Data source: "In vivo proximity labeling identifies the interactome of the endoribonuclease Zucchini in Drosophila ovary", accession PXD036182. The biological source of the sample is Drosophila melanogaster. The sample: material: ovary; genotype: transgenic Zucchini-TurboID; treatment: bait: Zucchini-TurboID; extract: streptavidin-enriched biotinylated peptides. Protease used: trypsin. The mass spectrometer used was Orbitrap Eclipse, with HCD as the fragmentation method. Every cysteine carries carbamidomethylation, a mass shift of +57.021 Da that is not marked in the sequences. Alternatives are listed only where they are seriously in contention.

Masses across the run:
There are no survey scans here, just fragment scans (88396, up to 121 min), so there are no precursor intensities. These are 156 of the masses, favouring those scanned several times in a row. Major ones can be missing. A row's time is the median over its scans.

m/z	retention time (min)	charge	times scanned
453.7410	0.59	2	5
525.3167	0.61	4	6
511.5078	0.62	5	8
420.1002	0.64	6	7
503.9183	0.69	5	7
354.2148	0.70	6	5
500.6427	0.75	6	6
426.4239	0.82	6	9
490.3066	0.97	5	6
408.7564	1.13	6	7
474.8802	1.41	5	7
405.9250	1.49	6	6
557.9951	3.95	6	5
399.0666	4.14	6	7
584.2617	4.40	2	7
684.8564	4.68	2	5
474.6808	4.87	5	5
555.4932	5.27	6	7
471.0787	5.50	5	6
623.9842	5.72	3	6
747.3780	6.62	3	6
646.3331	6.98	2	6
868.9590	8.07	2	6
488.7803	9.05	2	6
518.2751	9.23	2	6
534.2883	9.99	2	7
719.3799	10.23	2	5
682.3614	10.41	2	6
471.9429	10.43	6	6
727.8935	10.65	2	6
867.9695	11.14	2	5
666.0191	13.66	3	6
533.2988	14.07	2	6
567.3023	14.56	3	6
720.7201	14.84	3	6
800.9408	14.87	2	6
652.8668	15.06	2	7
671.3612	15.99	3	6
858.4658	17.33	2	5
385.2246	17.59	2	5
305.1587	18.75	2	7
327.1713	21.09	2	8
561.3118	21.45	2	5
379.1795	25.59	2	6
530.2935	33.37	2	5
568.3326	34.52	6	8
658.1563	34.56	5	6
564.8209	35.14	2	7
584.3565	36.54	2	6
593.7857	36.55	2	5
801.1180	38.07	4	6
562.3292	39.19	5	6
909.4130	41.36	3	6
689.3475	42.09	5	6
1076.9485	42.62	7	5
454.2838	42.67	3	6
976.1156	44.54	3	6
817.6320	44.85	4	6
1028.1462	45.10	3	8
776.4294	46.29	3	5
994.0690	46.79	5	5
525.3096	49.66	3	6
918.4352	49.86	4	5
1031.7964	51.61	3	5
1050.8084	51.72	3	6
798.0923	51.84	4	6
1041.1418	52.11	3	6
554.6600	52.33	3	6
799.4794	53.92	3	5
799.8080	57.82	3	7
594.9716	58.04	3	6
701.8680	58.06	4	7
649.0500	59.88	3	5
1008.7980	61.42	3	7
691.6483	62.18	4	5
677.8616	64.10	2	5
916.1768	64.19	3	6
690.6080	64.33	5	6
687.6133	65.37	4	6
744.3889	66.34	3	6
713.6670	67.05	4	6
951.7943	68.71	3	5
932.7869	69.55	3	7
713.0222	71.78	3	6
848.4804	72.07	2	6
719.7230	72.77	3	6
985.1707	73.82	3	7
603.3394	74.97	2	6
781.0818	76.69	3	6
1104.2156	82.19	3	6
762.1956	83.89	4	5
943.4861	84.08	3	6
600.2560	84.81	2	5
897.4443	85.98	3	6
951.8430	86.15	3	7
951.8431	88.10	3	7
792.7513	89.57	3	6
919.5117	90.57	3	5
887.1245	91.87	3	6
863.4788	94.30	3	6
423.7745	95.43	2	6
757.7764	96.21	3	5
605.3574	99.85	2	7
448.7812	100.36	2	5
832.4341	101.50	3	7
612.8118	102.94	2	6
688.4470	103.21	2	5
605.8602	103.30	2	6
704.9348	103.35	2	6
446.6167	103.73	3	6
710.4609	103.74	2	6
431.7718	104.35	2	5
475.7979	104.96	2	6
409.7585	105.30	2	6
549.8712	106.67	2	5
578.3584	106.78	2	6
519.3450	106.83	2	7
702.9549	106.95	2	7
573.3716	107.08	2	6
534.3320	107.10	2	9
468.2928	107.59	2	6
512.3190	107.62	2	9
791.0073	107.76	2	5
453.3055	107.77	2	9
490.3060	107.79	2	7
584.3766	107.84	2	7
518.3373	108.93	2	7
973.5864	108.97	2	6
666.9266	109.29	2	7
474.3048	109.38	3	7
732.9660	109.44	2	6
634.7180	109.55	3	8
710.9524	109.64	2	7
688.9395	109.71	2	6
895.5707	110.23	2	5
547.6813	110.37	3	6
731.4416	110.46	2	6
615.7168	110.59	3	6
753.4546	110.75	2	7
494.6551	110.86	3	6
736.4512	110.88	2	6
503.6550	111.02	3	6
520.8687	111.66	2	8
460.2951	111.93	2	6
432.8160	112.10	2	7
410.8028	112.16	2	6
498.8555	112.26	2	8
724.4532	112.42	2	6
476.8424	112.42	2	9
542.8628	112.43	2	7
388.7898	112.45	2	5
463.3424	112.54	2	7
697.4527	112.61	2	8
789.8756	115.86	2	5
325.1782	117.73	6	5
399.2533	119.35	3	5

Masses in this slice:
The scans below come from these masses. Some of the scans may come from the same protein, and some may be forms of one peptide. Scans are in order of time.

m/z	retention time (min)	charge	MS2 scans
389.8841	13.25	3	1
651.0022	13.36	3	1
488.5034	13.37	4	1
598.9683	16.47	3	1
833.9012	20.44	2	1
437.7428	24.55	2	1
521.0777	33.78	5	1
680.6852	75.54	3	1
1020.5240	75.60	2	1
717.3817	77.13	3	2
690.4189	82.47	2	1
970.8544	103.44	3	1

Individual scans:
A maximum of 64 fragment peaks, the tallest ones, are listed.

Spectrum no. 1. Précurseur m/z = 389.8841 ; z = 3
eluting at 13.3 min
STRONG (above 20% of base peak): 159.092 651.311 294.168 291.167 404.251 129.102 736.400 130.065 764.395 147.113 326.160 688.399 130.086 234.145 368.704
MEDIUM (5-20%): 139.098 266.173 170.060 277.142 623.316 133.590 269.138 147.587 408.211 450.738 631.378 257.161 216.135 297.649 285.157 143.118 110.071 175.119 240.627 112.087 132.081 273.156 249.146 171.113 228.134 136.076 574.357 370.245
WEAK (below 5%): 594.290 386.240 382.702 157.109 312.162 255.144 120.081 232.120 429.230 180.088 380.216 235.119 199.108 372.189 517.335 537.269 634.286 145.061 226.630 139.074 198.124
Fragment assignments:
m/z 110.07: Imm-H
m/z 112.09: Imm-R-NH3
m/z 129.10: y1-H2O
m/z 130.09: y1-NH3
m/z 139.07: b2-NH3²⁺
m/z 143.12: GI-CO internal
m/z 145.06: GS internal
m/z 147.11: y1
m/z 147.59: b2²⁺
m/z 159.09: Imm-W
m/z 171.11: GI internal
m/z 216.14: y2-H2O
m/z 228.13: GGI internal
m/z 234.15: y2
m/z 240.63: b3²⁺
m/z 266.17: a2
m/z 269.14: b4²⁺
m/z 273.16: y3-H2O
m/z 277.14: b2-NH3
m/z 285.16: GGGI internal
m/z 291.17: y3
m/z 294.17: b2
m/z 297.65: b5²⁺
m/z 326.16: b6²⁺
m/z 382.70: b7²⁺
m/z 386.24: y4-H2O
m/z 404.25: y4
m/z 429.23: y9-NH3²⁺
m/z 517.34: y5
m/z 537.27: b4
m/z 574.36: y6
m/z 594.29: b5
m/z 623.32: a6
m/z 631.38: y7
m/z 634.29: b6-NH3
m/z 651.31: b6
m/z 688.40: y8
m/z 736.40: a7
m/z 764.40: b7
Assignment: RHWGGGILGSK [very strong, 99%]
Protein: Large ribosomal subunit protein eL8 (RpL7A, P46223)

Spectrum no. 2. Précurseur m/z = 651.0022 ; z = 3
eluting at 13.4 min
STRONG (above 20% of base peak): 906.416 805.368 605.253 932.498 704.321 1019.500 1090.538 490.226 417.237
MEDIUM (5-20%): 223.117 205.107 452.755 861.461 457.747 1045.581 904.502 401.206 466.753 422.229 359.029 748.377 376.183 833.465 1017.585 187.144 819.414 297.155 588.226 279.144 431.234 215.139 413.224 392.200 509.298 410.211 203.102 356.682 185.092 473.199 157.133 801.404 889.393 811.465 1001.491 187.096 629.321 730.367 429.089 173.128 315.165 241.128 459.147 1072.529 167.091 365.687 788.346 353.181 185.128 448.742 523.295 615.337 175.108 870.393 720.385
Fragment assignments:
m/z 157.13: LA-CO internal
m/z 175.11: TT-CO internal
m/z 185.09: TT-H2O internal
m/z 185.13: LA internal
m/z 187.14: TL-CO internal
m/z 203.10: TT internal
m/z 215.14: TL internal
m/z 315.17: b5-H2O²⁺
m/z 365.69: b6-H2O²⁺
m/z 376.18: y3
m/z 422.23: b7-H2O²⁺
m/z 431.23: b7²⁺
m/z 457.75: b8-H2O²⁺
m/z 459.15: DNND internal
m/z 466.75: b8²⁺
m/z 473.20: y4-NH3
m/z 490.23: y4
m/z 523.30: b9²⁺
m/z 588.23: y5-NH3
m/z 605.25: y5
m/z 615.34: b11-H2O²⁺
m/z 629.32: b5-H2O
m/z 704.32: y6
m/z 720.39: a6
m/z 730.37: b6-H2O
m/z 748.38: b6
m/z 788.35: y7-NH3
m/z 805.37: y7
m/z 833.47: a7
m/z 861.46: b7
m/z 889.39: y8-NH3
m/z 904.50: a8
m/z 906.42: y8
m/z 932.50: b8
m/z 1001.49: y9-H2O
m/z 1017.59: a9
m/z 1019.50: y9
m/z 1045.58: b9
m/z 1072.53: y10-H2O
m/z 1090.54: y10
Assignment: RKTCTTLALTTVDNNDK [very strong, 99%]
Protein: Large ribosomal subunit protein eL8 (RpL7A, P46223)

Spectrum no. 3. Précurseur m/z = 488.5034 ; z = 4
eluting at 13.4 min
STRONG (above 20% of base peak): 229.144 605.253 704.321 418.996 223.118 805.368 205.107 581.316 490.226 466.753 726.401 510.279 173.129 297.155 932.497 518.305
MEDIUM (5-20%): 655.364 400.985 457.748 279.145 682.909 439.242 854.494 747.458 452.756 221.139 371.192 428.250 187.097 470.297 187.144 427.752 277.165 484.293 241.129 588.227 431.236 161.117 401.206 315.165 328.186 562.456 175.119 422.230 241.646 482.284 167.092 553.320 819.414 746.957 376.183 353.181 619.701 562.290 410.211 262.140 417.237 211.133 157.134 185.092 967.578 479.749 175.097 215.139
Same neutral mass as scan 2, at another charge and at about the same time. Shared peaks include that scan's b7²⁺, b8, b8²⁺, y3, y4, y5, y6 and y7.
Fragment assignments:
m/z 262.14: y2
m/z 315.17: b5-H2O²⁺
m/z 376.18: y3
m/z 422.23: b7-H2O²⁺
m/z 431.24: b7²⁺
m/z 457.75: b8-H2O²⁺
m/z 466.75: b8²⁺
m/z 490.23: y4
m/z 588.23: y5-NH3
m/z 605.25: y5
m/z 704.32: y6
m/z 805.37: y7
m/z 932.50: b8
Assignment: RKTCTTLALTTVDNNDK [very strong, 99%]
Protein: Large ribosomal subunit protein eL8 (RpL7A, P46223)

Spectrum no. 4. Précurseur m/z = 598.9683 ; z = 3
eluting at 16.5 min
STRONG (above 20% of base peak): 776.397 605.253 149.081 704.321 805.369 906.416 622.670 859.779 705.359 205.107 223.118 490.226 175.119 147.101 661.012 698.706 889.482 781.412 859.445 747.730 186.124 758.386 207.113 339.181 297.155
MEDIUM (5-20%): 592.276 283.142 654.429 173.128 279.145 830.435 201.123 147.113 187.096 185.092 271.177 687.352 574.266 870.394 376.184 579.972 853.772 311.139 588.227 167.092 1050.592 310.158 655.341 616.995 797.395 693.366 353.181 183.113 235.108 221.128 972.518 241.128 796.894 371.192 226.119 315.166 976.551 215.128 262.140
Against scan 3, this peptide measures about 156.10 Da lighter. Recurring here: scan 3's y2, y3, y4, y5, y6 and y7. Moved by the same mass, divided by the ion's charge: scan 3's b7²⁺ to 353.18 (b6²⁺ here), b8 to 776.40 (b7 here).
Fragment assignments:
m/z 147.11: y1
m/z 262.14: y2
m/z 353.18: b6²⁺
m/z 376.18: y3
m/z 490.23: y4
m/z 574.27: b5-H2O
m/z 588.23: y5-NH3
m/z 592.28: b5
m/z 605.25: y5
m/z 687.35: b6-H2O
m/z 704.32: y6
m/z 705.36: b6
m/z 758.39: b7-H2O
m/z 776.40: b7
m/z 805.37: y7
m/z 889.48: b8
m/z 906.42: y8
m/z 972.52: b9-H2O
Assignment: KTCTTLALTTVDNNDK [very strong, 99%]
Protein: Large ribosomal subunit protein eL8 (RpL7A, P46223)

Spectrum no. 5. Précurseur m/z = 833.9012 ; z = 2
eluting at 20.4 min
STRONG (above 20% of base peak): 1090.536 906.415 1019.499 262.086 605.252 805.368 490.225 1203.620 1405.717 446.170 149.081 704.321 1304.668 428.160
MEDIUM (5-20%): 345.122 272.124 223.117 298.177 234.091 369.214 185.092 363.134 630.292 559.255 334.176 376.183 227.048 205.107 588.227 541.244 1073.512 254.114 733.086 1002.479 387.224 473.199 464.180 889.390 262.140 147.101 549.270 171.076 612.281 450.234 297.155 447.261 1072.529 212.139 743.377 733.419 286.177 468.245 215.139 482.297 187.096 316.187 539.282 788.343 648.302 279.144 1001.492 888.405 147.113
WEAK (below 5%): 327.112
Compared with scan 4, the neutral mass is about 128.10 Da lighter. Recurring here: that scan's y1, y2, y3, y4, y5, y6, y7 and y8. Shifted by that mass: scan 4's b5 to 464.18 (b4 here), b7 to 648.30 (b6 here).
Fragment assignments:
m/z 147.11: y1
m/z 215.14: TL internal
m/z 234.09: a2
m/z 262.09: b2
m/z 262.14: y2
m/z 286.18: TLA internal
m/z 298.18: TTL-H2O internal
m/z 316.19: TTL internal
m/z 345.12: b3-H2O
m/z 363.13: b3
m/z 376.18: y3
m/z 387.22: TTLA internal
m/z 446.17: b4-H2O
m/z 464.18: b4
m/z 473.20: y4-NH3
m/z 490.23: y4
m/z 559.26: b5-H2O
m/z 588.23: y5-NH3
m/z 605.25: y5
m/z 630.29: b6-H2O
m/z 648.30: b6
m/z 704.32: y6
m/z 743.38: b7-H2O
m/z 788.34: y7-NH3
m/z 805.37: y7
m/z 888.41: y8-H2O
m/z 889.39: y8-NH3
m/z 906.42: y8
m/z 1001.49: y9-H2O
m/z 1002.48: y9-NH3
m/z 1019.50: y9
m/z 1072.53: y10-H2O
m/z 1073.51: y10-NH3
m/z 1090.54: y10
m/z 1203.62: y11
m/z 1304.67: y12
m/z 1405.72: y13
Assignment: TCTTLALTTVDNNDK [very strong, 99%]
Protein: Large ribosomal subunit protein eL8 (RpL7A, P46223)

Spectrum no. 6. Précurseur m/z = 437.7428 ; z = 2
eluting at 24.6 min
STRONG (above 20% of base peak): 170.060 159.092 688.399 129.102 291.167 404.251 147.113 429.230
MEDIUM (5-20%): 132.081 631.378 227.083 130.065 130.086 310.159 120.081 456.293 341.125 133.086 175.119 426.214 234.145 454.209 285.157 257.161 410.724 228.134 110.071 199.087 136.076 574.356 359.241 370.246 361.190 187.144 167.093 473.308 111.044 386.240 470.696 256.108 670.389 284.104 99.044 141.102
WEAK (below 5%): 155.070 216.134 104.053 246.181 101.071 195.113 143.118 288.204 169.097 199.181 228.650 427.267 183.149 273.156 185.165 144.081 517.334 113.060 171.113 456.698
Against scan 1, this peptide measures about 293.16 Da lighter. Recurring here: scan 1's y1, y2, y3, y4, y5, y6, y7 and y8.
Fragment assignments:
m/z 129.10: y1-H2O
m/z 130.09: y1-NH3
m/z 147.11: y1
m/z 159.09: Imm-W
m/z 216.13: y2-H2O
m/z 228.13: GGI internal
m/z 234.15: y2
m/z 273.16: y3-H2O
m/z 285.16: GGGI internal
m/z 291.17: y3
m/z 386.24: y4-H2O
m/z 404.25: y4
m/z 429.23: p-NH3²⁺
m/z 517.33: y5
m/z 574.36: y6
m/z 631.38: y7
m/z 670.39: y8-H2O
m/z 688.40: y8
Assignment: WGGGILGSK [very strong, 99%]
Protein: Large ribosomal subunit protein eL8 (RpL7A, P46223)

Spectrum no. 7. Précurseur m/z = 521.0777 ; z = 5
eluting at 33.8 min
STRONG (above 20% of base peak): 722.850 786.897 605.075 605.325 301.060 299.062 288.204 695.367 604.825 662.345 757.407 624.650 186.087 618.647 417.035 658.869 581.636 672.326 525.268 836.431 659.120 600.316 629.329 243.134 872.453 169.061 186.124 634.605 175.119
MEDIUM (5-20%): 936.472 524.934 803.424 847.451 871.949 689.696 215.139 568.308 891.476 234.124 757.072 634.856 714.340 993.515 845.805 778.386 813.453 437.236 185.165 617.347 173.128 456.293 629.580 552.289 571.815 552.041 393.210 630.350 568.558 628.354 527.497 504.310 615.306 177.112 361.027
Fragment assignments:
m/z 169.06: b2-NH3
m/z 175.12: y1
m/z 186.09: b2
m/z 186.12: GK internal
m/z 215.14: LE-CO internal
m/z 243.13: LE internal
m/z 288.20: y2
m/z 524.93: y12³⁺
m/z 525.27: y12³⁺ 13C
m/z 581.64: y14³⁺
m/z 600.32: b6-NH3
m/z 615.31: y9²⁺
m/z 624.65: y15³⁺
m/z 662.35: y16³⁺
m/z 672.33: y10²⁺
m/z 695.37: y17³⁺
m/z 714.34: y11-NH3²⁺
m/z 722.85: y11²⁺
m/z 757.07: y19³⁺
m/z 757.41: y19³⁺ 13C
m/z 778.39: y12-NH3²⁺
m/z 786.90: y12²⁺
m/z 836.43: y13²⁺
m/z 871.95: y14²⁺
m/z 872.45: y14²⁺ 13C
m/z 936.47: y15²⁺
Assignment: ANFGKVLEAVKTNFNERHEEIR [very strong, 99%]
Protein: Large ribosomal subunit protein eL8 (RpL7A, P46223)

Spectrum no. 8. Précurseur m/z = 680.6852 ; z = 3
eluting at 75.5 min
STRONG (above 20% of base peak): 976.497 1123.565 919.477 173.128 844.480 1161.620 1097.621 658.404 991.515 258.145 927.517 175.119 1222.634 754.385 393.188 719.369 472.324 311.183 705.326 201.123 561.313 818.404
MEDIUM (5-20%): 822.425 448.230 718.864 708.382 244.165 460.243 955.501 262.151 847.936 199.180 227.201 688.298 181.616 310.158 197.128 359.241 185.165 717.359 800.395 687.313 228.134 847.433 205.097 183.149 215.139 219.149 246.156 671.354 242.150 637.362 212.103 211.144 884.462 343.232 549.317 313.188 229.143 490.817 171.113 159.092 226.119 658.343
Fragment assignments:
m/z 159.09: Imm-W
m/z 175.12: y1
m/z 205.10: a2
m/z 262.15: y2
m/z 448.23: y3
m/z 460.24: y7²⁺
m/z 561.31: y4
m/z 687.31: b7-H2O
m/z 688.30: b7-NH3
m/z 705.33: b7
m/z 708.38: y5
m/z 800.40: b8-H2O
m/z 818.40: b8
m/z 822.43: y6
m/z 919.48: y7
m/z 976.50: y8
m/z 1123.57: y9
m/z 1222.63: y10
Assignment: MTSSNLAIVFGPNFLWSR [very strong, 99%]
Protein: Rho GTPase-activating protein 68F (RhoGAP68F, Q9VTU3)

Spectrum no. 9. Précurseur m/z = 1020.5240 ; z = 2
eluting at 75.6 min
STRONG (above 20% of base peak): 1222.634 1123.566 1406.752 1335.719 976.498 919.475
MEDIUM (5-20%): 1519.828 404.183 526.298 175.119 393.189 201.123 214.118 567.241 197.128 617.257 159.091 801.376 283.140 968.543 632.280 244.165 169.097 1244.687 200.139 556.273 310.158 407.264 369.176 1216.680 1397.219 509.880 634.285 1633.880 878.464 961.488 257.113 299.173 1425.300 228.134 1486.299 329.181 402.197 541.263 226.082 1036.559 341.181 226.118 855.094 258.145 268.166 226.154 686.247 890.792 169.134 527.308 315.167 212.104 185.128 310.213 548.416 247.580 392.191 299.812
The same neutral mass as scan 8, in a different charge state and at about the same time. The peaks in common include scan 8's y1, y7, y8, y9 and y10.
Fragment assignments:
m/z 159.09: Imm-W
m/z 175.12: y1
m/z 185.13: LA internal
m/z 200.14: NL-CO internal
m/z 212.10: PN internal
m/z 228.13: NL internal
m/z 299.17: NLA internal
m/z 315.17: SNL internal
m/z 402.20: SSNL internal
m/z 617.26: b6-NH3
m/z 634.29: b6
m/z 801.38: b8-NH3
m/z 919.48: y7
m/z 976.50: y8
m/z 1123.57: y9
m/z 1222.63: y10
m/z 1335.72: y11
m/z 1406.75: y12
m/z 1519.83: y13
m/z 1633.88: y14
Assignment: MTSSNLAIVFGPNFLWSR [very strong, 99%]
Protein: Rho GTPase-activating protein 68F (RhoGAP68F, Q9VTU3)

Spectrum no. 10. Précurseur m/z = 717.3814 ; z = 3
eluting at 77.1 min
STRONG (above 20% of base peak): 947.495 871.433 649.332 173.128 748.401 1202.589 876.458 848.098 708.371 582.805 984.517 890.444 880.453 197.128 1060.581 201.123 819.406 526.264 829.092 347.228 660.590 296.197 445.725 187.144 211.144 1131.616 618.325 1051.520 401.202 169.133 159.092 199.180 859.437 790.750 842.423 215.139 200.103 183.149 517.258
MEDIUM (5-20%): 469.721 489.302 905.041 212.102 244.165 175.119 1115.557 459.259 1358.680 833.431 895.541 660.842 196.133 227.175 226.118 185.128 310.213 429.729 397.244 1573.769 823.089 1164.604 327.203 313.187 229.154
Fragment assignments:
m/z 173.13: a2
m/z 201.12: b2
m/z 296.20: PVV internal
m/z 310.21: LPV internal
m/z 313.19: QAL internal
m/z 347.23: y3
m/z 397.24: b4
m/z 429.73: y8-H2O²⁺
m/z 459.26: PVVY internal
m/z 489.30: y5
m/z 618.33: y17³⁺
m/z 649.33: y6
m/z 748.40: y7
m/z 819.41: y15-NH3²⁺
m/z 859.44: y8-NH3
m/z 876.46: y8
m/z 947.50: y9
m/z 1060.58: y10
m/z 1131.62: y11
Assignment: SLPVVYMTQALAQVCAASLK [very strong, 99%]
Protein: Nucleoporin Ndc1 (Ndc1, Q9VCG4)

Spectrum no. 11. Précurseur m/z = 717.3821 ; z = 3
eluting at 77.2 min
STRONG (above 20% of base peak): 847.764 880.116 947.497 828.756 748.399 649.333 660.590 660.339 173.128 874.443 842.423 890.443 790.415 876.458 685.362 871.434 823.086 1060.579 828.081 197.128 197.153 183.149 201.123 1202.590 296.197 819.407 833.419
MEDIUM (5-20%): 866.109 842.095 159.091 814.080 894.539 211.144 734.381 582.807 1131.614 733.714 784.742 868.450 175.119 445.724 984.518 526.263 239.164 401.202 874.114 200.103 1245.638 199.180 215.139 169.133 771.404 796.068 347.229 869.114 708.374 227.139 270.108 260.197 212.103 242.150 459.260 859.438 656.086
Same precursor as scan 10 and at about the same time. The peaks in common include that scan's b2, y3, y6, y7, y8, y9, y10 and y11.
Fragment assignments:
m/z 173.13: a2
m/z 201.12: b2
m/z 260.20: y2
m/z 296.20: PVV internal
m/z 347.23: y3
m/z 459.26: PVVY internal
m/z 649.33: y6
m/z 748.40: y7
m/z 790.42: b7
m/z 819.41: y15-NH3²⁺
m/z 859.44: y8-NH3
m/z 868.45: y16-H2O²⁺
m/z 876.46: y8
m/z 947.50: y9
m/z 1060.58: y10
m/z 1131.61: y11
Assignment: SLPVVYMTQALAQVCAASLK [very strong, 99%]
Protein: Nucleoporin Ndc1 (Ndc1, Q9VCG4)

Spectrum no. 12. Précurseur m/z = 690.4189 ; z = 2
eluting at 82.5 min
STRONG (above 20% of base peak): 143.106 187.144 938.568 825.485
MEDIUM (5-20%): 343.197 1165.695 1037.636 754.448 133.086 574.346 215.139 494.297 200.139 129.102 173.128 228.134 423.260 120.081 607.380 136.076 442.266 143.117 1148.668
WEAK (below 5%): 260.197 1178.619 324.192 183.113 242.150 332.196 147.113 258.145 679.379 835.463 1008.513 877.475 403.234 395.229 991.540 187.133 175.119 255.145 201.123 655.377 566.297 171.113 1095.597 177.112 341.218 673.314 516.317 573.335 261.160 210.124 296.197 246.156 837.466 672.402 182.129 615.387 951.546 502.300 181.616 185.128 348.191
Fragment assignments:
m/z 120.08: Imm-F
m/z 129.10: y1-H2O
m/z 136.08: Imm-Y
m/z 147.11: y1
m/z 185.13: IA internal
m/z 187.14: a2
m/z 200.14: QV-CO internal
m/z 215.14: b2
m/z 228.13: QV internal
m/z 242.15: IQ internal
m/z 260.20: y2
m/z 261.16: FL internal
m/z 332.20: IAF internal
m/z 341.22: IQV internal
m/z 343.20: b3
m/z 348.19: LAY internal
m/z 403.23: AFLA internal
m/z 423.26: y3
m/z 442.27: b4
m/z 494.30: y4
m/z 607.38: y5
m/z 754.45: y6
m/z 825.49: y7
m/z 938.57: y8
m/z 1037.64: y9
m/z 1148.67: y10-NH3
m/z 1165.70: y10
Assignment: TIQVIAFLAYLK [very strong, 99%]
Protein: SWI/SNF-related matrix-associated actin-dependent regulator of chromatin subfamily A containing DEAD/H box 1 homolog (Etl1, Q9VL72)
Probably co-isolated: KYSIELSGLLQYVANQLK (3+), giving y4 502.30, y5 573.34, y6 672.40, y7 835.46, b9 991.54

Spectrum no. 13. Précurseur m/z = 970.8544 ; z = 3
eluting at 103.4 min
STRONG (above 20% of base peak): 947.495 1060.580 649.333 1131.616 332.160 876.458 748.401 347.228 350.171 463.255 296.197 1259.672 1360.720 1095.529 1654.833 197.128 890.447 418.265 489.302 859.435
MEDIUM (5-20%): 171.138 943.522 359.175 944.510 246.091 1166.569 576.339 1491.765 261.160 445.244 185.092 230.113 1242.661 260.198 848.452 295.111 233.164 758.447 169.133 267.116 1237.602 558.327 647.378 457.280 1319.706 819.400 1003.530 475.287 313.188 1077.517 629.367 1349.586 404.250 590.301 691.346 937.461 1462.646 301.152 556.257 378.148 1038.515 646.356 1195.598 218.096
Compared with scan 11, the neutral mass is about 760.42 Da heavier. Shared peaks include scan 11's y2, y3, y6, y7, y8, y9, y10 and y11.
Fragment assignments:
m/z 169.13: PV-CO internal
m/z 185.09: b2-H2O
m/z 197.13: PV internal
m/z 230.11: TQ internal
m/z 233.16: FL-CO internal
m/z 260.20: y2
m/z 261.16: FL internal
m/z 267.12: YM-CO internal
m/z 295.11: YM internal
m/z 296.20: PVV internal
m/z 301.15: TQA internal
m/z 313.19: QAL internal
m/z 332.16: b3-H2O
m/z 347.23: y3
m/z 350.17: b3
m/z 418.27: y4
m/z 445.24: b4-H2O
m/z 463.26: b4
m/z 489.30: y5
m/z 558.33: b5-H2O
m/z 576.34: b5
m/z 590.30: PVVYM internal
m/z 629.37: b6-H2O
m/z 647.38: b6
m/z 649.33: y6
m/z 691.35: PVVYMT internal
m/z 748.40: y7
m/z 819.40: y15-NH3²⁺
m/z 848.45: b8
m/z 859.44: y8-NH3
m/z 876.46: y8
m/z 943.52: b9-H2O
m/z 944.51: b9-NH3
m/z 947.50: y9
m/z 1060.58: y10
m/z 1131.62: y11
m/z 1259.67: y12
m/z 1360.72: y13
m/z 1491.77: y14
m/z 1654.83: y15
Assignment: TTFLLANSLPVVYMTQALAQVCAASLK [very strong, 99%]
Protein: Nucleoporin Ndc1 (Ndc1, Q9VCG4)
Probably co-isolated: NMITGTSQADCAVLIVAAGTGEFEAGISK (3+), giving b2 246.09, b3 359.18, y4 404.25, y5 475.29, y9 937.46, y10 1038.52, y11 1095.53, y12 1166.57, y13 1237.60, b13 1349.59

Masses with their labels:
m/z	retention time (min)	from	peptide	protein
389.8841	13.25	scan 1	RHWGGGILGSK	RpL7A
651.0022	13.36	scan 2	RKTCTTLALTTVDNNDK	RpL7A
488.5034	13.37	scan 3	RKTCTTLALTTVDNNDK	RpL7A
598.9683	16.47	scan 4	KTCTTLALTTVDNNDK	RpL7A
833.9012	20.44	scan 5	TCTTLALTTVDNNDK	RpL7A
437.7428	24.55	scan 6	WGGGILGSK	RpL7A
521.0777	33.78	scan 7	ANFGKVLEAVKTNFNERHEEIR	RpL7A
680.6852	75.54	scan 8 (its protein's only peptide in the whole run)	MTSSNLAIVFGPNFLWSR	RhoGAP68F (rests on one peptide)
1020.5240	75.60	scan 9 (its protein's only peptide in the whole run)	MTSSNLAIVFGPNFLWSR	RhoGAP68F (rests on one peptide)
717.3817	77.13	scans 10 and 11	SLPVVYMTQALAQVCAASLK	Ndc1
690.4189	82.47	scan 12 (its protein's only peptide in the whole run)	TIQVIAFLAYLK	Etl1 (rests on one peptide)
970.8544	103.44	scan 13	TTFLLANSLPVVYMTQALAQVCAASLK	Ndc1

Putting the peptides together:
- Scans 1, 2, 3, 4, 5, 6 and 7: 6 peptides of Large ribosomal subunit protein eL8 (RpL7A, P46223). These scans cover residues 201-250 of its 271 residues.
- Scans 10, 11 and 13: 2 peptides of Nucleoporin Ndc1 (Ndc1, Q9VCG4). These scans cover residues 468-494 of its 578 residues.